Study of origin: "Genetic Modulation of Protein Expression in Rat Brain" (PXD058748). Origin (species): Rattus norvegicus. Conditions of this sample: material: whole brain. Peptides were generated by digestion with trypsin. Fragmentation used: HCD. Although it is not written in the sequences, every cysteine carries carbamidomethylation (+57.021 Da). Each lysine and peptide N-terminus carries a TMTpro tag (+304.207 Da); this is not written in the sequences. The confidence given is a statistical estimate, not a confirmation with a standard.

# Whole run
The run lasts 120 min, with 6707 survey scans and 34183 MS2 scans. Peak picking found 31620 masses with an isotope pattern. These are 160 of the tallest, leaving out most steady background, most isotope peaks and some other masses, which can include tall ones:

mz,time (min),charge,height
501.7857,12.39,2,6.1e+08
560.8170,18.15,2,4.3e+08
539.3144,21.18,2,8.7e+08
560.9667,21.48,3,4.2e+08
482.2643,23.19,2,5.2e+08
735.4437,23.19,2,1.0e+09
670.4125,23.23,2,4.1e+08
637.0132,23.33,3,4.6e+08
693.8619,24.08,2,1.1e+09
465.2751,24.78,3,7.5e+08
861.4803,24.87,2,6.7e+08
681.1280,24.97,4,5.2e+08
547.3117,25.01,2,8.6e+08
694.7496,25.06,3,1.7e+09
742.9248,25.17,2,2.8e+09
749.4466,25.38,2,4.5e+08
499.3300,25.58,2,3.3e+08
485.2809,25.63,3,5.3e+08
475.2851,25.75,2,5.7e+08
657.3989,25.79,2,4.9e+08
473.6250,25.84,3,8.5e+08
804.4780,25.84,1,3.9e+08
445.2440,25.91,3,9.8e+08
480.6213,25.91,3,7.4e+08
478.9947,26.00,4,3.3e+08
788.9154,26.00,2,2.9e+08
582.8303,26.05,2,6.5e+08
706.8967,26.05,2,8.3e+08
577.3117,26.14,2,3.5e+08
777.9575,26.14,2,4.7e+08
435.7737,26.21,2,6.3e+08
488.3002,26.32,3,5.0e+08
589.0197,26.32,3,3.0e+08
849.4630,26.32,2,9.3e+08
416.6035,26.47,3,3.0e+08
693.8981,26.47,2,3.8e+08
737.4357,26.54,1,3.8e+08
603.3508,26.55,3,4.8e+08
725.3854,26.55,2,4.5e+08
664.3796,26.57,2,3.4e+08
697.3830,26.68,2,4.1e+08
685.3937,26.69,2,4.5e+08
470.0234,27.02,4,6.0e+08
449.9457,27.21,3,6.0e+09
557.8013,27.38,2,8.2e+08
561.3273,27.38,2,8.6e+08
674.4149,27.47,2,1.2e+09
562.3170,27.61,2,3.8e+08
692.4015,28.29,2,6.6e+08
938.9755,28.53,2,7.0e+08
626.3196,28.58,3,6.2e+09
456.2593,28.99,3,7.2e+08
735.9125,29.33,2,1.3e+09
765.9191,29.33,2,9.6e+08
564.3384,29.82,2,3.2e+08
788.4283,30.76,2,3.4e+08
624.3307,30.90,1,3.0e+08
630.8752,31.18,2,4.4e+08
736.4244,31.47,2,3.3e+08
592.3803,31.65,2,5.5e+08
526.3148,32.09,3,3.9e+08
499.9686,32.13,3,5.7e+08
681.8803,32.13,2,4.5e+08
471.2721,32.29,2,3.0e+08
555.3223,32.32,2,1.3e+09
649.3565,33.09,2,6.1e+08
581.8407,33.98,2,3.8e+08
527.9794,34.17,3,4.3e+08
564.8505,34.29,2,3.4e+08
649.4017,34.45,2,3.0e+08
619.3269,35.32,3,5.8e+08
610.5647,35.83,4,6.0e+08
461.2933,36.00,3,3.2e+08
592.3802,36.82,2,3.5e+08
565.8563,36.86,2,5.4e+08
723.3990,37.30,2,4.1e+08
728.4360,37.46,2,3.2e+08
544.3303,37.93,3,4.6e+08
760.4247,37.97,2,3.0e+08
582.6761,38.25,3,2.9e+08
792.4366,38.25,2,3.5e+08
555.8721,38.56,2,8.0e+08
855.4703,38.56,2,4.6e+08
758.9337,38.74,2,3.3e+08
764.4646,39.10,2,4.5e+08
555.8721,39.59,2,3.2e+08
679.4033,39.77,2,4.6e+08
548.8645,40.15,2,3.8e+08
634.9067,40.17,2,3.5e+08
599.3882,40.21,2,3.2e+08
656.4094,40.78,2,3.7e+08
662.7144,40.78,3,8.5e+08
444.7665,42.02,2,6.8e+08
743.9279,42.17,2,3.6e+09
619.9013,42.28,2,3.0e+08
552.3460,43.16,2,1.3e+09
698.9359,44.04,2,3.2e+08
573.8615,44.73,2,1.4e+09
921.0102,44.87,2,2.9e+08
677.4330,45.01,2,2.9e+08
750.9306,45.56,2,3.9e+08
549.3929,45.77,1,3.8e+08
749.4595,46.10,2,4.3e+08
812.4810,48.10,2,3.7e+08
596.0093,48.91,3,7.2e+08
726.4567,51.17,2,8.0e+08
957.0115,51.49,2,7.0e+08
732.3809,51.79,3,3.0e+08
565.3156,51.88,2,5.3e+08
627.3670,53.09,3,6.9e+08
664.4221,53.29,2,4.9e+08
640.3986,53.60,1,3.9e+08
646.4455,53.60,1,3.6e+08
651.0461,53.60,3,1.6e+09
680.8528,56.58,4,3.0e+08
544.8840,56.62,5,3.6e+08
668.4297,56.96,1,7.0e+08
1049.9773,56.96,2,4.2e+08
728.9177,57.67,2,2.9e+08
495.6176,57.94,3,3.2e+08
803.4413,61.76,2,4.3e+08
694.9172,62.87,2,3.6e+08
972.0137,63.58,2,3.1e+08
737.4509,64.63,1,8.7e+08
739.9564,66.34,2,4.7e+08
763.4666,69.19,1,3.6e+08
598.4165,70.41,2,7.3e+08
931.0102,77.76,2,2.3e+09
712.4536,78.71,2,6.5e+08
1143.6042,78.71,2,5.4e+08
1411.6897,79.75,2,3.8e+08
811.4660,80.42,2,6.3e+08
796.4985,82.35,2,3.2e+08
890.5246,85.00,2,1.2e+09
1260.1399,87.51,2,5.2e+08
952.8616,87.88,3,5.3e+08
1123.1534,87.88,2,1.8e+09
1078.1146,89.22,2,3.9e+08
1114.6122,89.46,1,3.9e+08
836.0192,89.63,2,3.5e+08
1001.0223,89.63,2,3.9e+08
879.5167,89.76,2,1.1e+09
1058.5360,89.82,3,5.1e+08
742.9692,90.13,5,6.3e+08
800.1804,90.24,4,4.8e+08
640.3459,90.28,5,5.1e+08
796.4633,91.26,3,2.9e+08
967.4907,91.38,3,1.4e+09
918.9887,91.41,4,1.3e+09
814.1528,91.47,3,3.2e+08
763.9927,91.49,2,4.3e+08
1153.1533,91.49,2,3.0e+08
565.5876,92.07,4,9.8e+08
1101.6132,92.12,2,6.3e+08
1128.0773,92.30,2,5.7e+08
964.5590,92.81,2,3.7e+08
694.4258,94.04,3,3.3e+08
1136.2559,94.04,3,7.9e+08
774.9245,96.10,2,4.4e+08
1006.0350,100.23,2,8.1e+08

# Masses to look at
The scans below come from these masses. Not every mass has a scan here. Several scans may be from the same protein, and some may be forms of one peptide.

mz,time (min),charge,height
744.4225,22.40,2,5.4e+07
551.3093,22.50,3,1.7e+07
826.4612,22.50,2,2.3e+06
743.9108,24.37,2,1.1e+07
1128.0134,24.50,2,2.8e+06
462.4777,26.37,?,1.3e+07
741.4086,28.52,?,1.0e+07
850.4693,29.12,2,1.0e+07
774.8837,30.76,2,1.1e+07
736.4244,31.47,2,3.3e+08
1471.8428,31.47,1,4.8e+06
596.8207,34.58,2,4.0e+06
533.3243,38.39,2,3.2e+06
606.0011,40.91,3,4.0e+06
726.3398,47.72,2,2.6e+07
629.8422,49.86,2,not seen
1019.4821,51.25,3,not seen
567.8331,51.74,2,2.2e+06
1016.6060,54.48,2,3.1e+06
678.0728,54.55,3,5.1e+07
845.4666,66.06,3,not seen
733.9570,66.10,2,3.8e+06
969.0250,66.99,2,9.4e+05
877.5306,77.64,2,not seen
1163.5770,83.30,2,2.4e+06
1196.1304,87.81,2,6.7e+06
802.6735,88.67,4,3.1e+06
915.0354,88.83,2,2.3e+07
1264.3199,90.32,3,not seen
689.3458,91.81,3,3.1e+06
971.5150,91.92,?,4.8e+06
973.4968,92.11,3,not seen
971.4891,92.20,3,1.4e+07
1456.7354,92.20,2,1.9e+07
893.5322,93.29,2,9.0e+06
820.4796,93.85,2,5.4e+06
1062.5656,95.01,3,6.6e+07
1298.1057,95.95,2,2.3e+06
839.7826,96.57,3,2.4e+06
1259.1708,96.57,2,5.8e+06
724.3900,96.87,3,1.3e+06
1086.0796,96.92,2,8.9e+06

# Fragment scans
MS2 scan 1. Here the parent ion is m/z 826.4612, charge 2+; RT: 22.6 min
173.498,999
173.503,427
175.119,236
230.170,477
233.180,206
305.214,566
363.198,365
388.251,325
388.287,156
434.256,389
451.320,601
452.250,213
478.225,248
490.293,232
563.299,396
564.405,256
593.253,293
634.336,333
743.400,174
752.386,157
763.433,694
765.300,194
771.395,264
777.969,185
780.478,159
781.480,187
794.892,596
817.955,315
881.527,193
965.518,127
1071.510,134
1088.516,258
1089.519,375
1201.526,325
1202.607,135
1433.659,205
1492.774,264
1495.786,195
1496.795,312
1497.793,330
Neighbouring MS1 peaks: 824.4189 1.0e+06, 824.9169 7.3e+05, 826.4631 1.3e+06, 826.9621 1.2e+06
Hits:
- EEAHTTDLK: near certain, 99%
Source protein: Cortactin-binding protein 2 (Cttnbp2, Q2IBD4)
Ion assignments: 305.214 is tag ion; 434.256 is b(1); 451.320 is y(1); 563.299 is b(2); 564.405 is y(2); 634.336 is b(3); 743.400 is a(4); 771.395 is b(4); 780.478 is y(4); 817.955 is prec-NH3²⁺; 881.527 is y(5); 1088.516 is b(7)

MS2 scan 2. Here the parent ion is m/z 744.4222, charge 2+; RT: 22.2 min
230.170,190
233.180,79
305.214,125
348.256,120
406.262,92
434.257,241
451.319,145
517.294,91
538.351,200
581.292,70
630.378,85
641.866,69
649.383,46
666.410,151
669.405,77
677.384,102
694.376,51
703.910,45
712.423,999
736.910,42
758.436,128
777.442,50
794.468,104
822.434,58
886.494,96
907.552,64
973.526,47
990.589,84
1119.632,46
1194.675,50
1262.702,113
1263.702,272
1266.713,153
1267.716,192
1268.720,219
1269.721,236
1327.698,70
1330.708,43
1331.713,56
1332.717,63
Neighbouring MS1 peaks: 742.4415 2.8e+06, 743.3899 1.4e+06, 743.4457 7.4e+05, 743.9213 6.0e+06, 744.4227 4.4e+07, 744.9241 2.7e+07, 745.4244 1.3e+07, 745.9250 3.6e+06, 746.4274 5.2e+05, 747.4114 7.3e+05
Hits:
- EM[+15.9949]LQQSK: near certain, 99%
Source protein: Heat shock protein HSP 90-alpha (Hsp90aa1, P82995) (or a close relative)
Ion assignments: 305.214 is tag ion; 406.262 is a(1); 434.257 is b(1); 451.319 is y(1); 517.294 is b(2)-CH4SO; 538.351 is y(2); 581.292 is b(2); 630.378 is b(3)-CH4SO; 649.383 is y(3)-NH3; 666.410 is y(3); 694.376 is b(3); 712.423 is prec-CH4SO²⁺; 758.436 is b(4)-CH4SO; 777.442 is y(4)-NH3; 794.468 is y(4); 822.434 is b(4); 886.494 is b(5)-CH4SO; 907.552 is y(5); 973.526 is b(6)-CH4SO; 990.589 is y(6)-CH4SO

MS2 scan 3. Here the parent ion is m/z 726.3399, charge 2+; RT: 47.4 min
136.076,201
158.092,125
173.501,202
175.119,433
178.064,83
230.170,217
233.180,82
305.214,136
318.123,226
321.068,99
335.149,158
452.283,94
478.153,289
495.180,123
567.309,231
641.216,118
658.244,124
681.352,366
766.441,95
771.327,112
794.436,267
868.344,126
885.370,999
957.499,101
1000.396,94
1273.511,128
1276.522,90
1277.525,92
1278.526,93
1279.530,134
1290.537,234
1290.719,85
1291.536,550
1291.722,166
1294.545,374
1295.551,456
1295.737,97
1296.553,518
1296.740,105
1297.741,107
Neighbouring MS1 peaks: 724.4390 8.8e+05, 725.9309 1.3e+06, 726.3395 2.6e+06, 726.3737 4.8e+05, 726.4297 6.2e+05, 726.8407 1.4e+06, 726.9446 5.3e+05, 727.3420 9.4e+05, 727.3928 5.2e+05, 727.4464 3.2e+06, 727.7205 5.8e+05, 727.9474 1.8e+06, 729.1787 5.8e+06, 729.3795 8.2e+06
Hits:
- FDNLYCCR: near certain, 99%
Source protein: S-adenosylhomocysteine hydrolase-like protein 1 (Ahcyl1, B5DFN2)
Ion assignments: 136.076 is imm. Y; 158.092 is y(1)-NH3; 175.119 is y(1); 305.214 is tag ion; 318.123 is y(2)-NH3; 321.068 is int. CC; 335.149 is y(2); 452.283 is b(1); 478.153 is y(3)-NH3; 495.180 is y(3); 567.309 is b(2); 641.216 is y(4)-NH3; 658.244 is y(4); 681.352 is b(3); 766.441 is a(4); 771.327 is y(5); 794.436 is b(4); 868.344 is y(6)-NH3; 885.370 is y(6); 957.499 is b(5); 1000.396 is y(7)

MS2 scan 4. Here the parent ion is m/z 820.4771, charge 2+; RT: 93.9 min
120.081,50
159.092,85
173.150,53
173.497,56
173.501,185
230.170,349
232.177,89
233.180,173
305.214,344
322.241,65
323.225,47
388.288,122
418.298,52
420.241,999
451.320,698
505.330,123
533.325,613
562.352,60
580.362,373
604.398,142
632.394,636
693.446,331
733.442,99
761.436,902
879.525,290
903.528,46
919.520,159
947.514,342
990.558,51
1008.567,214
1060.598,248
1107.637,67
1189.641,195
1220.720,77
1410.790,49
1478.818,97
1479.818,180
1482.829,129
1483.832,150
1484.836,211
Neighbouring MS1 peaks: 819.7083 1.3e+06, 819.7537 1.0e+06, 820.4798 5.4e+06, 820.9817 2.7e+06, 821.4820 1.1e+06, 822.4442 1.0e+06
Hits:
- DLVEWLEK: near certain, 99%
Source protein: Acetyl-CoA carboxylase 1 (Acaca, P11497)
Ion assignments: 159.092 is imm. W; 305.214 is tag ion; 420.241 is b(1); 451.320 is y(1); 505.330 is a(2); 533.325 is b(2); 562.352 is y(2)-H2O; 580.362 is y(2); 604.398 is a(3); 632.394 is b(3); 693.446 is y(3); 733.442 is a(4); 761.436 is b(4); 879.525 is y(4); 919.520 is a(5); 947.514 is b(5); 990.558 is y(5)-H2O; 1008.567 is y(5); 1060.598 is b(6); 1107.637 is y(6); 1189.641 is b(7); 1220.720 is y(7)

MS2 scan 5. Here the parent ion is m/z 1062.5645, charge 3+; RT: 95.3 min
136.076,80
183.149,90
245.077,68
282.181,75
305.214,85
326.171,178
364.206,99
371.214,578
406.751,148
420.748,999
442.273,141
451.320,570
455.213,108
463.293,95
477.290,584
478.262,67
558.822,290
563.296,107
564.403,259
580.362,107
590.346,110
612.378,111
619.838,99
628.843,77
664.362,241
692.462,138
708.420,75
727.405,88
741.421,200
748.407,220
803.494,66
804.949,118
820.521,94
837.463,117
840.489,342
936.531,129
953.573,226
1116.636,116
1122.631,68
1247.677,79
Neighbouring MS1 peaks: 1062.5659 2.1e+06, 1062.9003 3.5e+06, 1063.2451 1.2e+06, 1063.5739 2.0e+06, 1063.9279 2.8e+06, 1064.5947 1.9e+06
Hits:
- HGLEVIYMIEPIDEYCVQQLK: near certain, 99%
Source protein: Heat shock protein HSP 90-alpha (Hsp90aa1, P82995)
Ion assignments: 136.076 is imm. Y; 245.077 is int. DE; 305.214 is tag ion; 326.171 is int. PID; 371.214 is b(4)²⁺; 420.748 is b(5)²⁺; 442.273 is b(1); 451.320 is y(1); 455.213 is int. EPID; 477.290 is b(6)²⁺; 558.822 is b(7)²⁺; 564.403 is y(2); 612.378 is b(3); 692.462 is y(3); 741.421 is b(4); 803.494 is y(4)-NH3; 820.521 is y(4); 840.489 is b(5); 953.573 is b(6); 1116.636 is b(7); 1247.677 is b(8)

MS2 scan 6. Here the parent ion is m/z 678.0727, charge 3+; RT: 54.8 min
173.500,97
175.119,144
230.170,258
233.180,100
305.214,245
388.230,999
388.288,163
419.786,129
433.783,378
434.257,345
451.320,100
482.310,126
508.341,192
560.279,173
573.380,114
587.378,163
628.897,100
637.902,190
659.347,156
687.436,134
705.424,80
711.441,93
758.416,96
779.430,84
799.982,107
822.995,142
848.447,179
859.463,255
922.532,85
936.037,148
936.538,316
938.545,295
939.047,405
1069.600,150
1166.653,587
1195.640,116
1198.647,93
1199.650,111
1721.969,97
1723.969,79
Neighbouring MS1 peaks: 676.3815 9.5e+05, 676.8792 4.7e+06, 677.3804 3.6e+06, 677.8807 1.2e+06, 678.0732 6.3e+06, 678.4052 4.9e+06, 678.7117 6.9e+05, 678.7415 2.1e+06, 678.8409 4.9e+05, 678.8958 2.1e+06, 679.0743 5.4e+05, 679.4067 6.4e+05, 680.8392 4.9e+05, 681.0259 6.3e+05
Hits:
- EKPPITVVGDVGGR: near certain, 99%
Source protein: Phosphoribosyl pyrophosphate synthase-associated protein 1 (Prpsap1, Q63468) (or a close relative)
Ion assignments: 175.119 is y(1); 305.214 is tag ion; 388.230 is y(4); 433.783 is b(2)²⁺; 434.257 is b(1); 482.310 is b(3)²⁺; 560.279 is y(6); 587.378 is b(5)²⁺; 628.897 is b(6)-H2O²⁺; 637.902 is b(6)²⁺; 659.347 is y(7); 687.436 is b(7)²⁺; 758.416 is y(8); 799.982 is y(13)²⁺; 822.995 is b(10)²⁺; 859.463 is y(9); 1069.600 is y(11); 1166.653 is y(12)

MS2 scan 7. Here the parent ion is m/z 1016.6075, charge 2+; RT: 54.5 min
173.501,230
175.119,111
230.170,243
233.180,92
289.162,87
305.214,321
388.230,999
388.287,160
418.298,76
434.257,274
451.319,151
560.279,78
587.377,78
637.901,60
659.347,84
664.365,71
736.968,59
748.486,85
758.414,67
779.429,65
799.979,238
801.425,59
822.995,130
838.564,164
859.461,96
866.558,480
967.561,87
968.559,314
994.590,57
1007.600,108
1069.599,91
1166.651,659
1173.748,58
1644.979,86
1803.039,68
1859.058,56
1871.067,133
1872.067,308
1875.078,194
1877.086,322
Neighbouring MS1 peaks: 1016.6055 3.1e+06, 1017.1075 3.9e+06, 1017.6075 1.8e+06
The same neutral mass as scan 6, in a different charge state and at about the same time. The peaks in common include scan 6's y(4), y(6), y(7), y(8), y(9), y(11), y(12) and y(13)²⁺.
Hits:
- EKPPITVVGDVGGR: near certain, 99%
Source protein: Phosphoribosyl pyrophosphate synthase-associated protein 1 (Prpsap1, Q63468) (or a close relative)
Ion assignments: 175.119 is y(1); 289.162 is y(3); 305.214 is tag ion; 388.230 is y(4); 434.257 is b(1); 560.279 is y(6); 659.347 is y(7); 736.968 is b(8)²⁺; 758.414 is y(8); 799.979 is y(13)²⁺; 822.995 is b(10)²⁺; 838.564 is a(2); 859.461 is y(9); 866.558 is b(2); 1007.600 is prec-H2O²⁺; 1069.599 is y(11); 1166.651 is y(12); 1173.748 is b(5); 1644.979 is b(10)

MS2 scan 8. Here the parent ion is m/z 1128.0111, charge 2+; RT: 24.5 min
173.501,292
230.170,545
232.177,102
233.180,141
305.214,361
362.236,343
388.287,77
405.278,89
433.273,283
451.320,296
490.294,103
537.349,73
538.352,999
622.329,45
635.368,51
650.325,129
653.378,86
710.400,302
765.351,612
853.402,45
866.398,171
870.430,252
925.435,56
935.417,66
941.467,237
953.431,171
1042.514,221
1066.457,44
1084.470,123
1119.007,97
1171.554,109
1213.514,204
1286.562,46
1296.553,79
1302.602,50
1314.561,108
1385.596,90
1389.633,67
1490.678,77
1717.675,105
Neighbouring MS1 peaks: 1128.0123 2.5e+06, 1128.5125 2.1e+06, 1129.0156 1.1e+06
Hits:
- GAGCDTSMETACGDSK: near certain, 99%
Source protein: Teneurin transmembrane protein 4 (Tenm4, A0ABK0LJN5)
Ion assignments: 305.214 is tag ion; 362.236 is b(1); 405.278 is a(2); 433.273 is b(2); 451.320 is y(1); 490.294 is b(3); 538.352 is y(2); 622.329 is a(4); 635.368 is y(3)-H2O; 650.325 is b(4); 653.378 is y(3); 710.400 is y(4); 765.351 is b(5); 853.402 is y(5)-NH3; 866.398 is b(6); 870.430 is y(5); 925.435 is a(7); 935.417 is b(7)-H2O; 941.467 is y(6); 953.431 is b(7); 1042.514 is y(7); 1066.457 is b(8)-H2O; 1084.470 is b(8); 1119.007 is prec-H2O²⁺; 1171.554 is y(8); 1213.514 is b(9); 1286.562 is a(10); 1296.553 is b(10)-H2O; 1302.602 is y(9); 1314.561 is b(10); 1385.596 is b(11); 1389.633 is y(10); 1490.678 is y(11); 1717.675 is b(14)

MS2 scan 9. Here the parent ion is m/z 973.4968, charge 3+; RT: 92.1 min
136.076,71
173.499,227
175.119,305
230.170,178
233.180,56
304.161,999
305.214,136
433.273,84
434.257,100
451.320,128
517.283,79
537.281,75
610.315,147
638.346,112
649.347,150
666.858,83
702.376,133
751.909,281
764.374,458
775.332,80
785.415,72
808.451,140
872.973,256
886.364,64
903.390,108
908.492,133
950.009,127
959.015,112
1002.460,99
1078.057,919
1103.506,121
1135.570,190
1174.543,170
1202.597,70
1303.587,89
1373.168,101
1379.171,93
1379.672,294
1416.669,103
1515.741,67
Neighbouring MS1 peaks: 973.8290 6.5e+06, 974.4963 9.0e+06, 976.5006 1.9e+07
Hits:
- QTDDLRGEIAVLEATVQNNQDER: near certain, 99%
Source protein: Early endosome antigen 1 (Eea1, A0A8I6AIN6)
Ion assignments: 175.119 is y(1); 304.161 is y(2); 305.214 is tag ion; 433.273 is b(1); 517.283 is b(6)²⁺; 537.281 is b(7)-NH3²⁺; 610.315 is b(8)²⁺; 649.347 is b(3); 666.858 is b(9)²⁺; 702.376 is b(10)²⁺; 751.909 is b(11)²⁺; 764.374 is b(4); 775.332 is y(6); 808.451 is b(12)²⁺; 872.973 is b(13)²⁺; 886.364 is y(7)-NH3; 903.390 is y(7); 908.492 is b(14)²⁺; 950.009 is b(15)-H2O²⁺; 959.015 is b(15)²⁺; 1002.460 is y(8); 1078.057 is y(19)²⁺; 1103.506 is y(9); 1135.570 is y(20)²⁺; 1174.543 is y(10); 1202.597 is b(8)-NH3; 1303.587 is y(11); 1416.669 is y(12); 1515.741 is y(13)

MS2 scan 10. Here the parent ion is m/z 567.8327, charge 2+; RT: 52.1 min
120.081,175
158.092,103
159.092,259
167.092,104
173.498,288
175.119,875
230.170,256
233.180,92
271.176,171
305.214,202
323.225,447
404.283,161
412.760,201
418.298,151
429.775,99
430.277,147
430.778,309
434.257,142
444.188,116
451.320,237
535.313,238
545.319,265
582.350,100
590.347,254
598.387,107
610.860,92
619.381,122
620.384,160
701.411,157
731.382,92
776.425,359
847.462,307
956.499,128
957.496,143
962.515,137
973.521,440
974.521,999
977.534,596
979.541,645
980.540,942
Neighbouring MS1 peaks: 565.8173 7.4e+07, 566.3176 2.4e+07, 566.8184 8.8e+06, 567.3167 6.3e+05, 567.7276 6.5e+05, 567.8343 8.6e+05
Hits:
- VGEWAIR: very likely, 95%
Source protein: P-type phospholipid transporter (Abca1, A0A8I5ZLK5)
Ion assignments: 158.092 is y(1)-NH3; 159.092 is imm. W; 175.119 is y(1); 271.176 is y(2)-NH3; 305.214 is tag ion; 404.283 is b(1); 444.188 is int. GEWA; 545.319 is y(4); 590.347 is b(3); 731.382 is y(6); 776.425 is b(4); 847.462 is b(5)

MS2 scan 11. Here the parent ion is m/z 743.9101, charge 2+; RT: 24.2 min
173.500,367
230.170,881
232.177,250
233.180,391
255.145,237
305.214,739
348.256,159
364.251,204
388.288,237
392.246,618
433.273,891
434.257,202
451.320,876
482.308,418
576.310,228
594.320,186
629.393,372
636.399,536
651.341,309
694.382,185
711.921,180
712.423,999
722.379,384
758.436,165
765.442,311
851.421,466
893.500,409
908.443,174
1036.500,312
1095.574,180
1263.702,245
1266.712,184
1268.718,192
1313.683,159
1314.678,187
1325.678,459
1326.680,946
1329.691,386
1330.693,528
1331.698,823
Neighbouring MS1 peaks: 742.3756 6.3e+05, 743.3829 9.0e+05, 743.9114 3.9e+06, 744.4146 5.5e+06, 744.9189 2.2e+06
Hits:
- ASSPQTEPLPR: toss-up, 45%
- SASPQTEPLPR: long shot, 10%
Source protein: Rab3 GTPase-activating protein non-catalytic subunit (Rab3gap2, Q5U1Z0), if the peptide is right
Ion assignments (top candidate): 255.145 is y(2)-NH3; 305.214 is tag ion; 348.256 is a(1); 482.308 is y(4); 594.320 is y(5)-NH3; 694.382 is y(6)-H2O

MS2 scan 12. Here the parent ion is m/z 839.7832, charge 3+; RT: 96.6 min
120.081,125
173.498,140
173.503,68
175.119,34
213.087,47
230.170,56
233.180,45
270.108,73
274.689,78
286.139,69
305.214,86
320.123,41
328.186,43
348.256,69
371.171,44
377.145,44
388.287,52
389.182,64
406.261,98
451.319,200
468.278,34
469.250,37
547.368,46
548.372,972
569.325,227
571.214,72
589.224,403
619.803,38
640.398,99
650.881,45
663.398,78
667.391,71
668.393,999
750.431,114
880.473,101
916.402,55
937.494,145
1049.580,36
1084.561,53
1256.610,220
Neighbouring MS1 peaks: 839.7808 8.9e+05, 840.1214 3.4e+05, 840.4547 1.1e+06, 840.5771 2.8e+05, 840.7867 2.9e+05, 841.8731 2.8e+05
Hits:
- TYVPDGFGDIVDALSDPK: near certain, 99%
Source protein: 1-phosphatidylinositol 4,5-bisphosphate phosphodiesterase beta-4 (Plcb4, Q9QW07)
Ion assignments: 120.081 is imm. F; 213.087 is int. PD; 270.108 is int. PDG; 274.689 is y(2)²⁺; 286.139 is int. GDI; 305.214 is tag ion; 320.123 is int. DGF; 328.186 is int. DIV; 377.145 is int. DGFG; 406.261 is b(1); 451.319 is y(1); 548.372 is y(2); 569.325 is b(2); 589.224 is int. PDGFGD; 640.398 is a(3); 663.398 is y(3); 668.393 is b(3); 750.431 is y(4); 880.473 is b(5); 937.494 is b(6); 1049.580 is y(7); 1084.561 is b(7); 1256.610 is b(9)

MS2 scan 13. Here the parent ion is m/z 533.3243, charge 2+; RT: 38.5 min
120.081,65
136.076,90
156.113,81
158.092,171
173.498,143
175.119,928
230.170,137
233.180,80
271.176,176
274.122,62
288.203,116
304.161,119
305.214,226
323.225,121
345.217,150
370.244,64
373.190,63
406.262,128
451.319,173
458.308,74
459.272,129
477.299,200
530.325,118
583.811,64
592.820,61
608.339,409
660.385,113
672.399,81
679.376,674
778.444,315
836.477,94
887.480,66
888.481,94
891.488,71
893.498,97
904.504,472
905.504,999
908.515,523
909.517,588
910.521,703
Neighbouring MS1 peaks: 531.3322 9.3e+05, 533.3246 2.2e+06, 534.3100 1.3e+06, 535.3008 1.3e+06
Hits:
- TAMAVLR: near certain, 98%
Source protein: Heme oxygenase 2 (Hmox2, P23711)
Ion assignments: 158.092 is y(1)-NH3; 175.119 is y(1); 271.176 is y(2)-NH3; 274.122 is int. AMA; 288.203 is y(2); 305.214 is tag ion; 370.244 is y(3)-NH3; 373.190 is int. AMAV; 406.262 is b(1); 458.308 is y(4); 477.299 is b(2); 608.339 is b(3); 660.385 is y(6); 679.376 is b(4); 778.444 is b(5)

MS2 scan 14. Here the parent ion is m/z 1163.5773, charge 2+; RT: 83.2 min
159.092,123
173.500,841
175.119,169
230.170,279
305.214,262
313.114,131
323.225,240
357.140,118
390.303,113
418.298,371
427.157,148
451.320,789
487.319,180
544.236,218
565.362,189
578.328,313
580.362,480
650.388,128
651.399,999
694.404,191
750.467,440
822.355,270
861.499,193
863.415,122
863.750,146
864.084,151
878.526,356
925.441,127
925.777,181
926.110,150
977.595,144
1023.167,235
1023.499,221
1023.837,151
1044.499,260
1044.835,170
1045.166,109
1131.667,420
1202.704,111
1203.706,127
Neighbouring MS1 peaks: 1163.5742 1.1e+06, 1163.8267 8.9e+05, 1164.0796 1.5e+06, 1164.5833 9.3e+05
Hits:
- LCPSLLQESATPCAFGDR: toss-up, 60%
Source protein: tRNA-dihydrouridine(47) synthase [NAD(P)(+)]-like (Dus3l, Q3KRC5), if the peptide is right
Ion assignments: 175.119 is y(1); 305.214 is tag ion; 390.303 is a(1); 418.298 is b(1); 578.328 is b(2); 822.355 is y(7)

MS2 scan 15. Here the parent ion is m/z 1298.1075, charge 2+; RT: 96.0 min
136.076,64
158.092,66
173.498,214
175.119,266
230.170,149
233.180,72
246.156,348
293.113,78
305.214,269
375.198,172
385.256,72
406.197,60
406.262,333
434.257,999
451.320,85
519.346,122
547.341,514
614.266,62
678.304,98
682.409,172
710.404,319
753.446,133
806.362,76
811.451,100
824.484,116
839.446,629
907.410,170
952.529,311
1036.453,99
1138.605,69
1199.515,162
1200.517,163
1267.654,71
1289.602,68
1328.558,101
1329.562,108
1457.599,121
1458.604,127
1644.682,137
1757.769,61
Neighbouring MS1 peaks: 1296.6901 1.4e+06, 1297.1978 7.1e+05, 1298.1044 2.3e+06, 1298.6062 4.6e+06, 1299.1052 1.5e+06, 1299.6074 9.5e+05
Hits:
- ELYELWEEYETQSSEEAR: near certain, 99%
Source protein: 5'-deoxynucleotidase HDDC2 (Hddc2, A0ABK0L4Q4)
Ion assignments: 136.076 is imm. Y; 158.092 is y(1)-NH3; 175.119 is y(1); 246.156 is y(2); 293.113 is int. YE; 305.214 is tag ion; 375.198 is y(3); 406.197 is int. LYE; 406.262 is a(1); 434.257 is b(1); 519.346 is a(2); 547.341 is b(2); 678.304 is y(6); 682.409 is a(3); 710.404 is b(3); 806.362 is y(7); 811.451 is a(4); 839.446 is b(4); 907.410 is y(8); 952.529 is b(5); 1036.453 is y(9); 1138.605 is b(6); 1199.515 is y(10); 1200.517 is y(10) M+1; 1267.654 is b(7); 1289.602 is prec-NH3²⁺; 1328.558 is y(11); 1329.562 is y(11) M+1; 1457.599 is y(12); 1458.604 is y(12) M+1

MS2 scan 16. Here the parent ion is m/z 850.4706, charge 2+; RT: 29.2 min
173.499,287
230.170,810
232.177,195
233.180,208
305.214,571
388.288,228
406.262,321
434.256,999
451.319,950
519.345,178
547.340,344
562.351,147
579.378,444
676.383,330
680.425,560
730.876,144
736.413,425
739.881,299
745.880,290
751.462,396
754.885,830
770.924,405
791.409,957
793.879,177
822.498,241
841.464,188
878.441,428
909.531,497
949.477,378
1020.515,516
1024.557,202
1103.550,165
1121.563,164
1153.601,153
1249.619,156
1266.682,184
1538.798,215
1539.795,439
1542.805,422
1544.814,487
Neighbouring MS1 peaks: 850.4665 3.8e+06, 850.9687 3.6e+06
Hits:
- ELEDSAATQK: near certain, 99%
Source protein: Monoacylglycerol lipase ABHD6 (Abhd6, Q5XI64)
Ion assignments: 305.214 is tag ion; 406.262 is a(1); 434.256 is b(1); 451.319 is y(1); 519.345 is a(2); 547.340 is b(2); 562.351 is y(2)-NH3; 579.378 is y(2); 676.383 is b(3); 680.425 is y(3); 751.462 is y(4); 791.409 is b(4); 822.498 is y(5); 841.464 is prec-H2O²⁺; 878.441 is b(5); 909.531 is y(6); 949.477 is b(6); 1020.515 is b(7); 1024.557 is y(7); 1103.550 is b(8)-H2O; 1121.563 is b(8); 1153.601 is y(8); 1249.619 is b(9); 1266.682 is y(9)

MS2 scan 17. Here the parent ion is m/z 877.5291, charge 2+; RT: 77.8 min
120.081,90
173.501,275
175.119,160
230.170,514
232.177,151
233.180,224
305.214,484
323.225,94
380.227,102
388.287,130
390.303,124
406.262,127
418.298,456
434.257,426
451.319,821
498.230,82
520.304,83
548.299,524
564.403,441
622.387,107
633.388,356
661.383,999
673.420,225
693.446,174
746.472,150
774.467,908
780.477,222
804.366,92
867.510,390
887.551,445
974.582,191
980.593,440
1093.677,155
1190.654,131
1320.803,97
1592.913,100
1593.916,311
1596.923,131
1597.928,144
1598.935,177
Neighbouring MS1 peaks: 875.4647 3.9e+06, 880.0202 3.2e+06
Hits:
- ENLILSSELK: near certain, 99%
Source protein: Phosphatase and actin regulator 3 (Phactr3, Q6RFY2)
Ion assignments: 305.214 is tag ion; 406.262 is a(1); 434.257 is b(1); 451.319 is y(1); 520.304 is a(2); 548.299 is b(2); 564.403 is y(2); 633.388 is a(3); 661.383 is b(3); 693.446 is y(3); 746.472 is a(4); 774.467 is b(4); 780.477 is y(4); 867.510 is y(5); 887.551 is b(5); 974.582 is b(6); 980.593 is y(6); 1093.677 is y(7); 1190.654 is b(8); 1320.803 is y(9)

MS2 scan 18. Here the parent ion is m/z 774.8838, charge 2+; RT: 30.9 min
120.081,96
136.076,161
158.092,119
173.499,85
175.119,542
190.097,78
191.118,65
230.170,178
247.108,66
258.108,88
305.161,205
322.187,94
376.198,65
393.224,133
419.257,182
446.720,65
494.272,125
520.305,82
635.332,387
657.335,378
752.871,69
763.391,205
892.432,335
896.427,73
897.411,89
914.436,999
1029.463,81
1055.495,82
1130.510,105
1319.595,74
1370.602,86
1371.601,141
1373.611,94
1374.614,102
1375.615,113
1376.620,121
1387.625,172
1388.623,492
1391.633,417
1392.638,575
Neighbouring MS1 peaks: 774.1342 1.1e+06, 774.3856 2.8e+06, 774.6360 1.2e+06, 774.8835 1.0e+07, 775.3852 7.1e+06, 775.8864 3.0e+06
Hits:
- NTDQEYTAFR: near certain, 99%
Source protein: Glutamate receptor 4 (Gria4, P19493)
Ion assignments: 120.081 is imm. F; 136.076 is imm. Y; 158.092 is y(1)-NH3; 175.119 is y(1); 258.108 is int. QE; 305.161 is y(2)-NH3; 322.187 is y(2); 376.198 is y(3)-NH3; 393.224 is y(3); 419.257 is b(1); 494.272 is y(4); 520.305 is b(2); 635.332 is b(3); 657.335 is y(5); 763.391 is b(4); 892.432 is b(5); 896.427 is y(7)-H2O; 897.411 is y(7)-NH3; 914.436 is y(7); 1029.463 is y(8); 1055.495 is b(6); 1130.510 is y(9)

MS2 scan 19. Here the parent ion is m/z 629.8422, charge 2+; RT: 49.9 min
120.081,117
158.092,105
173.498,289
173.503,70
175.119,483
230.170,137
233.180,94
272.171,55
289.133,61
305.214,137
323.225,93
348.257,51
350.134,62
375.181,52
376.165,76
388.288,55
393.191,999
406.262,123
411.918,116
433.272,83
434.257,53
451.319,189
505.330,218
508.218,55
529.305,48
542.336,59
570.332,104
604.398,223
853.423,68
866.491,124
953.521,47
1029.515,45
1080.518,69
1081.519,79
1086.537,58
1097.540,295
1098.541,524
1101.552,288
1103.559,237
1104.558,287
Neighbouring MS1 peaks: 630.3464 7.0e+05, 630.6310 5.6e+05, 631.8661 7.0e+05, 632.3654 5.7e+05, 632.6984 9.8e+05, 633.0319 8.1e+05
Hits:
- TVVFDSMR: near certain, 99%
Source protein: SKI2 subunit of superkiller complex (Skic2, A0ABK0KVJ4)
Ion assignments: 120.081 is imm. F; 158.092 is y(1)-NH3; 175.119 is y(1); 289.133 is y(2)-NH3; 305.214 is tag ion; 350.134 is int. FDS; 375.181 is y(3)-H2O; 376.165 is y(3)-NH3; 393.191 is y(3); 406.262 is b(1); 505.330 is b(2); 508.218 is y(4); 604.398 is b(3); 853.423 is y(7); 866.491 is b(5); 953.521 is b(6)

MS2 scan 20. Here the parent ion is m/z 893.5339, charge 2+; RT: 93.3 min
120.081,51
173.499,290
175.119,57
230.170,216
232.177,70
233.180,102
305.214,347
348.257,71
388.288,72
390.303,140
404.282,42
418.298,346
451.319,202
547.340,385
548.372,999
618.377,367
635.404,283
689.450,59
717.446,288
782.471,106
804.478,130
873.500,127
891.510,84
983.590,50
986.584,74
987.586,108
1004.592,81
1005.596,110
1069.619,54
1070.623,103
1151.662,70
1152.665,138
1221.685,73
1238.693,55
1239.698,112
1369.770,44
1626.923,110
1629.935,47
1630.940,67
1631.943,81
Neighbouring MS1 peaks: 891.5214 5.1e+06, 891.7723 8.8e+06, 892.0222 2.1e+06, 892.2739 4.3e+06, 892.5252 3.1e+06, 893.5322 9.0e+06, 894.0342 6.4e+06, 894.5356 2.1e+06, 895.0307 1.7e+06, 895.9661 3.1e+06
Hits:
- LEAVSSLFSPK: near certain, 99%
Source protein: Serine--tRNA ligase, cytoplasmic (Sars1, A6HV03)
Ion assignments: 120.081 is imm. F; 305.214 is tag ion; 390.303 is a(1); 418.298 is b(1); 451.319 is y(1); 547.340 is b(2); 548.372 is y(2); 618.377 is b(3); 635.404 is y(3); 689.450 is a(4); 717.446 is b(4); 782.471 is y(4); 804.478 is b(5); 873.500 is b(6)-H2O; 891.510 is b(6); 986.584 is b(7)-H2O; 1004.592 is b(7); 1069.619 is y(7); 1151.662 is b(8); 1238.693 is b(9)

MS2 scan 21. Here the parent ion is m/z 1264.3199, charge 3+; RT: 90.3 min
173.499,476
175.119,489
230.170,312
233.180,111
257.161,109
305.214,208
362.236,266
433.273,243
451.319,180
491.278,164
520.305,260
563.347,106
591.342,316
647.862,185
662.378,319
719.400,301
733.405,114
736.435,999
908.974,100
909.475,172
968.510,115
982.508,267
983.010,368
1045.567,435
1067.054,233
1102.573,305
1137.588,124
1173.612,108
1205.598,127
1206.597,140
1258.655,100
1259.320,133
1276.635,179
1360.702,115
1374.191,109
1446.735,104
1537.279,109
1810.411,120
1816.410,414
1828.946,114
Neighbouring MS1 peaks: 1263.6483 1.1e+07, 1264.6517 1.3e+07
Hits:
- GASAAGPGPAPRPPPCAFPAAAAGLACPPDYSLVVR: very likely, 90%
Source protein: Gap junction gamma-2 protein (Gjc2, Q80XF7)
Ion assignments: 175.119 is y(1); 257.161 is y(2)-NH3; 305.214 is tag ion; 362.236 is b(1); 433.273 is b(2); 520.305 is b(3); 563.347 is a(4); 591.342 is b(4); 647.862 is b(12)²⁺; 662.378 is b(5); 719.400 is b(6); 736.435 is y(6); 908.974 is b(17)²⁺; 909.475 is b(17)²⁺ M+1; 982.508 is b(18)²⁺; 983.010 is b(18)²⁺ M+1; 1045.567 is y(9); 1137.588 is b(22)²⁺; 1205.598 is y(10); 1206.597 is y(10) M+1; 1258.655 is prec-NH3³⁺; 1276.635 is y(11); 1446.735 is y(13)

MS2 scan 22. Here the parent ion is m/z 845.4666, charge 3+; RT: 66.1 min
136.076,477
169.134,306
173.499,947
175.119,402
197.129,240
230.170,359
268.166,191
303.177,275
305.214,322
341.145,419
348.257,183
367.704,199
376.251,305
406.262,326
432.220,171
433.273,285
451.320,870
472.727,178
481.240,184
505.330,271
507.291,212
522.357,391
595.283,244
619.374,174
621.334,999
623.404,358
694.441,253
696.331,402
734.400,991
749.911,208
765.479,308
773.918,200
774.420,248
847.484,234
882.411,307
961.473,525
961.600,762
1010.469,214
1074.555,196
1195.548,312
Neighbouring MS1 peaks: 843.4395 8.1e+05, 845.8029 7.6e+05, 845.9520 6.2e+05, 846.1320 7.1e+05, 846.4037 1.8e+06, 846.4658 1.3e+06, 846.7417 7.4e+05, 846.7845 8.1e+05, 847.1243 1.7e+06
Hits:
- AMNPQDLQNTGVPVAATAK: near certain, 99%
Source protein: Rab3 GTPase-activating protein non-catalytic subunit (Rab3gap2, Q5U1Z0)
Ion assignments: 268.166 is int. PVA; 305.214 is tag ion; 341.145 is int. PQD; 348.257 is a(1); 376.251 is b(1); 451.320 is y(1); 505.330 is y(2)-NH3; 507.291 is b(2); 522.357 is y(2); 621.334 is b(3); 623.404 is y(3); 694.441 is y(4); 696.331 is int. PQDLQN; 765.479 is y(5); 961.473 is b(6); 961.600 is y(7); 1074.555 is b(7)

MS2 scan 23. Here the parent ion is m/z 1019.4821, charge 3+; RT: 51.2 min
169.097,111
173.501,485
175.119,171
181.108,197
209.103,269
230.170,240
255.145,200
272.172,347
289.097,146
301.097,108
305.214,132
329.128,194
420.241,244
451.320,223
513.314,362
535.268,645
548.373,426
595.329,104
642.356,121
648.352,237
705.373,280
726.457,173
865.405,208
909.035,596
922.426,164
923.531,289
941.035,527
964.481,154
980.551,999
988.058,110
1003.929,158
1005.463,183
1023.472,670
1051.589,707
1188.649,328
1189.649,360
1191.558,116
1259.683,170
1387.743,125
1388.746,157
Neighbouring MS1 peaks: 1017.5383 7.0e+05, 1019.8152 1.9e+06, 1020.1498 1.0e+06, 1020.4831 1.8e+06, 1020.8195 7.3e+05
Hits:
- DDIGCGTPACSACGAAHAGPALELQPR: near certain, 99%
Source protein: Exosome complex exonuclease RRP44 (Dis3, B2RYL7)
Ion assignments: 169.097 is int. PA; 175.119 is y(1); 181.108 is int. AH-CO; 209.103 is int. AH; 255.145 is y(2)-NH3; 272.172 is y(2); 289.097 is int. ACG; 305.214 is tag ion; 329.128 is int. PAC; 420.241 is b(1); 513.314 is y(4); 535.268 is b(2); 642.356 is y(5); 648.352 is b(3); 705.373 is b(4); 865.405 is b(5); 922.426 is b(6); 923.531 is y(8); 980.551 is y(9); 1005.463 is b(7)-H2O; 1023.472 is b(7); 1051.589 is y(10); 1188.649 is y(11); 1189.649 is y(11) M+1; 1191.558 is b(9); 1259.683 is y(12); 1387.743 is y(14); 1388.746 is y(14) M+1

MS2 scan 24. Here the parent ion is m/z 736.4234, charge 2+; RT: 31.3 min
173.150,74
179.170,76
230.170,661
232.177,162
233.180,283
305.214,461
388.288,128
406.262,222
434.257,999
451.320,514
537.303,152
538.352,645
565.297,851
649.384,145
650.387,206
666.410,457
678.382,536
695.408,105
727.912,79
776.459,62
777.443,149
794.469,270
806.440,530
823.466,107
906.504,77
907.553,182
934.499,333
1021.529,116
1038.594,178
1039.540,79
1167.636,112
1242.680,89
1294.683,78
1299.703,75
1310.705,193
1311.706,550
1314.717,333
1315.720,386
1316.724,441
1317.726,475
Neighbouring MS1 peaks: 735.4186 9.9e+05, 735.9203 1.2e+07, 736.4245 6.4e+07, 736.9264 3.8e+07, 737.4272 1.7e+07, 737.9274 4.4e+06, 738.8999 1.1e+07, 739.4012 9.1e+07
Relative to scan 2, the neutral mass is about 16.00 Da lighter. The peaks in common include that scan's b(1), y(1), y(2), y(3), y(4) and y(5). Moved by the same mass: scan 2's b(2) to 565.297, b(3) to 678.382, b(4) to 806.440.
Hits:
- EMLQQSK: near certain, 99%
Source protein: Heat shock protein HSP 90-alpha (Hsp90aa1, P82995) (or a close relative)
Ion assignments: 305.214 is tag ion; 406.262 is a(1); 434.257 is b(1); 451.320 is y(1); 537.303 is a(2); 538.352 is y(2); 565.297 is b(2); 649.384 is y(3)-NH3; 650.387 is a(3); 666.410 is y(3); 678.382 is b(3); 727.912 is prec-NH3²⁺; 776.459 is y(4)-H2O; 777.443 is y(4)-NH3; 794.469 is y(4); 806.440 is b(4); 906.504 is a(5); 907.553 is y(5); 934.499 is b(5); 1021.529 is b(6); 1038.594 is y(6)

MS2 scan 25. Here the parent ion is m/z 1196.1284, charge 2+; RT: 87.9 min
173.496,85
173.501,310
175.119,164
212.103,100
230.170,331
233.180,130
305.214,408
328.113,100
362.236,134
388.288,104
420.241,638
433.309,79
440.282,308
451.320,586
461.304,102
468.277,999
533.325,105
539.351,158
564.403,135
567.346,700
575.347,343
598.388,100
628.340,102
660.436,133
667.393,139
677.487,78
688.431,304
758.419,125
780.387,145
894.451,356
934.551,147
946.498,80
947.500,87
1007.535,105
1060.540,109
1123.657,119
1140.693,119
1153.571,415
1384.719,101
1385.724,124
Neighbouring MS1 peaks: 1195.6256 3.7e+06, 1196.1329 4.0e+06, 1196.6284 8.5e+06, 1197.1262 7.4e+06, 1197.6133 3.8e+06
Hits:
- YVPDDIPNINSTCFK: near certain, 99%
Source protein: Afadin (Afdn, O35889)
Ion assignments: 212.103 is int. PN; 305.214 is tag ion; 328.113 is int. PDD; 433.309 is y(1)-H2O; 440.282 is a(1); 451.320 is y(1); 468.277 is b(1); 539.351 is a(2); 567.346 is b(2); 598.388 is y(2); 758.419 is y(3); 894.451 is b(5); 946.498 is y(5); 947.500 is y(5) M+1; 1007.535 is b(6); 1060.540 is y(6); 1384.719 is y(9); 1385.724 is y(9) M+1

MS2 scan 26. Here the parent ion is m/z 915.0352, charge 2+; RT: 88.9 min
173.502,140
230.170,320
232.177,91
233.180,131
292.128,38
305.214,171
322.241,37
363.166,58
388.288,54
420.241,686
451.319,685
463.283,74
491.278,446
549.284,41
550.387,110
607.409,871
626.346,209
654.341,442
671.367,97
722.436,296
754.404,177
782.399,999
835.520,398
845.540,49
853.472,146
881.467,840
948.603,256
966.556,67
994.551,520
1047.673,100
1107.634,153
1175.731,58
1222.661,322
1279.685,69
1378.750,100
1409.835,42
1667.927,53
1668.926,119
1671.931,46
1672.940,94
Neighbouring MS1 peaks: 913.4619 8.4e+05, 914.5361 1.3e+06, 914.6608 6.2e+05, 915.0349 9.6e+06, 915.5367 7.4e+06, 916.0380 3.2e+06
Hits:
- DAYQVILDGVK: near certain, 99%
Source protein: Apoptosis inhibitor 5 (Api5, B1WC49)
Ion assignments: 292.128 is int. YQ; 305.214 is tag ion; 363.166 is int. AYQ; 420.241 is b(1); 451.319 is y(1); 463.283 is a(2); 491.278 is b(2); 550.387 is y(2); 607.409 is y(3); 626.346 is a(3); 654.341 is b(3); 722.436 is y(4); 754.404 is a(4); 782.399 is b(4); 835.520 is y(5); 853.472 is a(5); 881.467 is b(5); 948.603 is y(6); 966.556 is a(6); 994.551 is b(6); 1047.673 is y(7); 1107.634 is b(7); 1175.731 is y(8); 1222.661 is b(8); 1279.685 is b(9); 1378.750 is b(10); 1409.835 is y(10)

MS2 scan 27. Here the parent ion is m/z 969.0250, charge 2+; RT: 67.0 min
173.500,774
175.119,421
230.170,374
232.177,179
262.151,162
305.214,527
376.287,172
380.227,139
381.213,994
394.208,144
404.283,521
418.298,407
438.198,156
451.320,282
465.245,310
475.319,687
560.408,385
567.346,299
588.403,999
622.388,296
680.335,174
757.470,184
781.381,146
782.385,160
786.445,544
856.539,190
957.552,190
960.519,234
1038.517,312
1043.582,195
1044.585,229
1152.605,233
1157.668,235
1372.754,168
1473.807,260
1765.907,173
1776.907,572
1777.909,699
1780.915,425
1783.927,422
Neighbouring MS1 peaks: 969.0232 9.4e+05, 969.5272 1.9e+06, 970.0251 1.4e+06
Hits:
- CTNTLSGIPLNSISR: near certain, 99%
Source protein: CXC chemokine RTCK1 (Ppbp, A6KKE5)
Ion assignments: 175.119 is y(1); 262.151 is y(2); 305.214 is tag ion; 465.245 is b(1); 680.335 is b(3); 781.381 is b(4); 786.445 is y(7); 960.519 is prec-NH3²⁺; 1038.517 is b(7); 1043.582 is y(10); 1044.585 is y(10) M+1

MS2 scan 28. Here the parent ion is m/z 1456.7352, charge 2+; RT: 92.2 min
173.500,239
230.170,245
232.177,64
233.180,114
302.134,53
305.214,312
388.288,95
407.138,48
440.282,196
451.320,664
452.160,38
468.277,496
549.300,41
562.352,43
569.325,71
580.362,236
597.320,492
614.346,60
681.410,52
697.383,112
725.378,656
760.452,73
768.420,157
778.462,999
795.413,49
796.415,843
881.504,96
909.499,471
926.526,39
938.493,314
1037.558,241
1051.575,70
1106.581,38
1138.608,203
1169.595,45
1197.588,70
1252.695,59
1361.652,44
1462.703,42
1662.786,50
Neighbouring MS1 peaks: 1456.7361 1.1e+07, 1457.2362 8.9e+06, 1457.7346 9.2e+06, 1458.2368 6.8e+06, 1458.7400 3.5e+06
Hits:
- YEQAIQCYTEAISLCPTEK: near certain, 99%
Source protein: Mitochondrial import receptor subunit TOM70 (Tomm70, Q75Q39)
Ion assignments: 302.134 is int. TEA; 305.214 is tag ion; 440.282 is a(1); 451.320 is y(1); 452.160 is int. QCY; 468.277 is b(1); 562.352 is y(2)-H2O; 569.325 is a(2); 580.362 is y(2); 597.320 is b(2); 681.410 is y(3); 697.383 is a(3); 725.378 is b(3); 760.452 is y(4)-H2O; 768.420 is a(4); 778.462 is y(4); 796.415 is b(4); 881.504 is a(5); 909.499 is b(5); 938.493 is y(5); 1037.558 is b(6); 1051.575 is y(6); 1138.608 is y(7); 1169.595 is a(7); 1197.588 is b(7)

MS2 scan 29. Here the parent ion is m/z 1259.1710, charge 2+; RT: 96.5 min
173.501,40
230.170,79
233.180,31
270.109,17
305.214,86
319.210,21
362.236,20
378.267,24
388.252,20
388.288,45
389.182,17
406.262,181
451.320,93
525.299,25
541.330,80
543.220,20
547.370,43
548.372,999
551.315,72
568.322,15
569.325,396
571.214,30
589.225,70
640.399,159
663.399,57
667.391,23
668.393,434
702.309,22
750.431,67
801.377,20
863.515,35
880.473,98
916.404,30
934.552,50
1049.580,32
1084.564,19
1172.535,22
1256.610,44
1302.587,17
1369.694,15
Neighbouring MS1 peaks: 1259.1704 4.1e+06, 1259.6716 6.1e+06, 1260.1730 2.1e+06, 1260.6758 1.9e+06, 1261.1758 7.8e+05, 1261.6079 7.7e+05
The same neutral mass as scan 12, at another charge and at about the same time. The peaks in common include that scan's b(5), b(7), b(9), y(1), y(2), y(3), y(4) and y(7).
Hits:
- TYVPDGFGDIVDALSDPK: near certain, 99%
Source protein: 1-phosphatidylinositol 4,5-bisphosphate phosphodiesterase beta-4 (Plcb4, Q9QW07)
Ion assignments: 270.109 is int. PDG; 305.214 is tag ion; 378.267 is a(1); 406.262 is b(1); 451.320 is y(1); 541.330 is a(2); 548.372 is y(2); 551.315 is b(2)-H2O; 569.325 is b(2); 589.225 is int. PDGFGD; 640.399 is a(3); 663.399 is y(3); 668.393 is b(3); 750.431 is y(4); 863.515 is y(5); 880.473 is b(5); 934.552 is y(6); 1049.580 is y(7); 1084.564 is b(7); 1256.610 is b(9); 1369.694 is b(10)

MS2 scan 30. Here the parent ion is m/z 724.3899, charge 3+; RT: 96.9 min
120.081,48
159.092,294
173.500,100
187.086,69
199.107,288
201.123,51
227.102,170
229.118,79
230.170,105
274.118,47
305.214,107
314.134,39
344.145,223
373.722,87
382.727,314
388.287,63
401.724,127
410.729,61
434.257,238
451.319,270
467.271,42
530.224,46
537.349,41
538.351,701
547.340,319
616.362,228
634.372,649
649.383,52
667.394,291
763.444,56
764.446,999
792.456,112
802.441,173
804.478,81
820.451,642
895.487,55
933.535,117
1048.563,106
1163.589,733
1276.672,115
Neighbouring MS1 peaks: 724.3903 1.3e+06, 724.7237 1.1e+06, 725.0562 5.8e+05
Hits:
- ELSWLDDLMPESK: near certain, 99%
Source protein: Sodium-driven chloride bicarbonate exchanger (Slc4a10, Q80ZA5) (or a close relative)
Ion assignments: 159.092 is imm. W; 199.107 is int. PE-CO; 201.123 is int. LS; 227.102 is int. PE; 229.118 is int. LD; 274.118 is int. SW; 305.214 is tag ion; 314.134 is int. PES; 344.145 is int. LDD; 373.722 is y(4)-H2O²⁺; 382.727 is y(4)²⁺; 434.257 is b(1); 451.319 is y(1); 530.224 is int. WLDD; 538.351 is y(2); 547.340 is b(2); 616.362 is b(3)-H2O; 634.372 is b(3); 649.383 is y(3)-H2O; 667.394 is y(3); 764.446 is y(4); 792.456 is a(4); 802.441 is b(4)-H2O; 820.451 is b(4); 895.487 is y(5); 933.535 is b(5); 1048.563 is b(6); 1163.589 is b(7); 1276.672 is b(8)

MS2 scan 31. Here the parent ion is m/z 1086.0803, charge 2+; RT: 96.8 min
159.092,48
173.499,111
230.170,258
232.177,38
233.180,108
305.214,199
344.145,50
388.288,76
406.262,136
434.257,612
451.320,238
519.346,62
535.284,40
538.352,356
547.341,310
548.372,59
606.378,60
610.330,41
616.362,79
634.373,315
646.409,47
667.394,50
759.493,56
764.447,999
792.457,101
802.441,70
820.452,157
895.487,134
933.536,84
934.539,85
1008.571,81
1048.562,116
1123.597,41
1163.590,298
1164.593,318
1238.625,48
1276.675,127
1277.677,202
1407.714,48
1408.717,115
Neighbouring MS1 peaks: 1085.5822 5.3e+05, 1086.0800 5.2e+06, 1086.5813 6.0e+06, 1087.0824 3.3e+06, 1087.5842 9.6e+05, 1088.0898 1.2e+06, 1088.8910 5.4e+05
The same neutral mass as scan 30, at another charge and at about the same time. The peaks in common include that scan's b(6), b(7), b(8), y(1), y(2), y(3), y(4) and y(5).
Hits:
- ELSWLDDLMPESK: near certain, 99%
Source protein: Sodium-driven chloride bicarbonate exchanger (Slc4a10, Q80ZA5) (or a close relative)
Ion assignments: 159.092 is imm. W; 305.214 is tag ion; 344.145 is int. LDD; 406.262 is a(1); 434.257 is b(1); 451.320 is y(1); 519.346 is a(2); 538.352 is y(2); 547.341 is b(2); 606.378 is a(3); 616.362 is b(3)-H2O; 634.373 is b(3); 667.394 is y(3); 764.447 is y(4); 792.457 is a(4); 802.441 is b(4)-H2O; 820.452 is b(4); 895.487 is y(5); 933.536 is b(5); 934.539 is b(5) M+1; 1008.571 is y(6); 1048.562 is b(6); 1123.597 is y(7); 1163.590 is b(7); 1164.593 is b(7) M+1; 1238.625 is y(8); 1276.675 is b(8); 1407.714 is b(9)

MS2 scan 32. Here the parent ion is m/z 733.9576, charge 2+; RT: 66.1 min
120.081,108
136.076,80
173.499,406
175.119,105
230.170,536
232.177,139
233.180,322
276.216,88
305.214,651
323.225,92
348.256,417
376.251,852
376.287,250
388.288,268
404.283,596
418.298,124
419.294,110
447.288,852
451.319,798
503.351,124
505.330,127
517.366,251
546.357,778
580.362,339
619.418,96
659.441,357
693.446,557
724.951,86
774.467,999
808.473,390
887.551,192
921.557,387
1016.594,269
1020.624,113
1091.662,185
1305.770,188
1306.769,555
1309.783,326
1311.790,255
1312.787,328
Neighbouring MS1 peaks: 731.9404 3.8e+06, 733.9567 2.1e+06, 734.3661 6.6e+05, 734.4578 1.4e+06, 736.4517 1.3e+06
Hits:
- AAVLDLEK: near certain, 99%
Source protein: Early endosome antigen 1 (Eea1, A0A8I6AIN6)
Ion assignments: 305.214 is tag ion; 348.256 is a(1); 376.251 is b(1); 419.294 is a(2); 447.288 is b(2); 451.319 is y(1); 546.357 is b(3); 580.362 is y(2); 659.441 is b(4); 693.446 is y(3); 724.951 is prec-H2O²⁺; 774.467 is b(5); 808.473 is y(4); 887.551 is b(6); 921.557 is y(5); 1016.594 is b(7); 1020.624 is y(6); 1091.662 is y(7)

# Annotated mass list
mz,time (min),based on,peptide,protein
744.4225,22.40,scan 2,EM[+15.9949]LQQSK,Hsp90aa1 (or a close relative)
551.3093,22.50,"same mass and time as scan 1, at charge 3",EEAHTTDLK,Cttnbp2
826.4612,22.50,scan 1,EEAHTTDLK,Cttnbp2
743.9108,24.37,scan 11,ASSPQTEPLPR (only a guess),"Rab3gap2, if the peptide is right"
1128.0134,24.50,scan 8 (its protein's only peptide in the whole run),GAGCDTSMETACGDSK,Tenm4 (rests on one peptide)
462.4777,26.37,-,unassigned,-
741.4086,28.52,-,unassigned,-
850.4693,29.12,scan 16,ELEDSAATQK,Abhd6
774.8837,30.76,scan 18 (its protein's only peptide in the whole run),NTDQEYTAFR,Gria4 (rests on one peptide)
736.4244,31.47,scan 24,EMLQQSK,Hsp90aa1 (or a close relative)
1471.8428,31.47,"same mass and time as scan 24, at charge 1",EMLQQSK,Hsp90aa1 (or a close relative)
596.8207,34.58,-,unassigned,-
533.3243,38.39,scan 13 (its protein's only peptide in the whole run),TAMAVLR,Hmox2 (rests on one peptide)
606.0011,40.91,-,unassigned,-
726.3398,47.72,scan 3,FDNLYCCR,Ahcyl1
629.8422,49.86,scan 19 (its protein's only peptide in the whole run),TVVFDSMR,Skic2 (rests on one peptide)
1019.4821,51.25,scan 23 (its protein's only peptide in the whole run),DDIGCGTPACSACGAAHAGPALELQPR,Dis3 (rests on one peptide)
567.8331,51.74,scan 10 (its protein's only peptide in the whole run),VGEWAIR,Abca1 (rests on one peptide)
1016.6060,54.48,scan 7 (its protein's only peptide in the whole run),EKPPITVVGDVGGR,Prpsap1 (or a close relative) (rests on one peptide)
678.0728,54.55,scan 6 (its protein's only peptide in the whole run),EKPPITVVGDVGGR,Prpsap1 (or a close relative) (rests on one peptide)
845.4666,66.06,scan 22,AMNPQDLQNTGVPVAATAK,Rab3gap2
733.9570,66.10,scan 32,AAVLDLEK,Eea1
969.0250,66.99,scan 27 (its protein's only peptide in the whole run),CTNTLSGIPLNSISR,Ppbp (rests on one peptide)
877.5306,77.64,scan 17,ENLILSSELK,Phactr3
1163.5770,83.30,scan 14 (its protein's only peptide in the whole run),LCPSLLQESATPCAFGDR (uncertain),"Dus3l, if the peptide is right (rests on one peptide)"
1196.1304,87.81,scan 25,YVPDDIPNINSTCFK,Afdn
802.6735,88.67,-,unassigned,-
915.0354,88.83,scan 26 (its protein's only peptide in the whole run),DAYQVILDGVK,Api5 (rests on one peptide)
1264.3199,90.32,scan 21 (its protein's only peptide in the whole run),GASAAGPGPAPRPPPCAFPAAAAGLACPPDYSLVVR,Gjc2 (rests on one peptide)
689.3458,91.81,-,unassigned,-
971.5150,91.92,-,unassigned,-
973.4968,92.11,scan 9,QTDDLRGEIAVLEATVQNNQDER,Eea1
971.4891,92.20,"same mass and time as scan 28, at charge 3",YEQAIQCYTEAISLCPTEK,Tomm70
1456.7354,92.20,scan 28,YEQAIQCYTEAISLCPTEK,Tomm70
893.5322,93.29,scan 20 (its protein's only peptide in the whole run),LEAVSSLFSPK,Sars1 (rests on one peptide)
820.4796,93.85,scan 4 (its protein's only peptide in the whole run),DLVEWLEK,Acaca (rests on one peptide)
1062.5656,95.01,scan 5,HGLEVIYMIEPIDEYCVQQLK,Hsp90aa1
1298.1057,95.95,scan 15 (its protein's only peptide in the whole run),ELYELWEEYETQSSEEAR,Hddc2 (rests on one peptide)
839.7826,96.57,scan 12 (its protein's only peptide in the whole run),TYVPDGFGDIVDALSDPK,Plcb4 (rests on one peptide)
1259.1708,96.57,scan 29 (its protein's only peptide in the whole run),TYVPDGFGDIVDALSDPK,Plcb4 (rests on one peptide)
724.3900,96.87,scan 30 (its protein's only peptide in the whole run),ELSWLDDLMPESK,Slc4a10 (or a close relative) (rests on one peptide)
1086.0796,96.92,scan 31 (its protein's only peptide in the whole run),ELSWLDDLMPESK,Slc4a10 (or a close relative) (rests on one peptide)

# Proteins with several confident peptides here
- Scans 2, 5 and 24: 2 peptides of Heat shock protein HSP 90-alpha (Hsp90aa1, P82995). These scans cover residues 402-408 and 515-535 of its 733 residues. 1 of the peptides could also come from a close relative.
- Scans 9 and 32: 2 peptides of Early endosome antigen 1 (Eea1, A0A8I6AIN6). These scans cover residues 1032-1039 and 1417-1439 of its 1558 residues.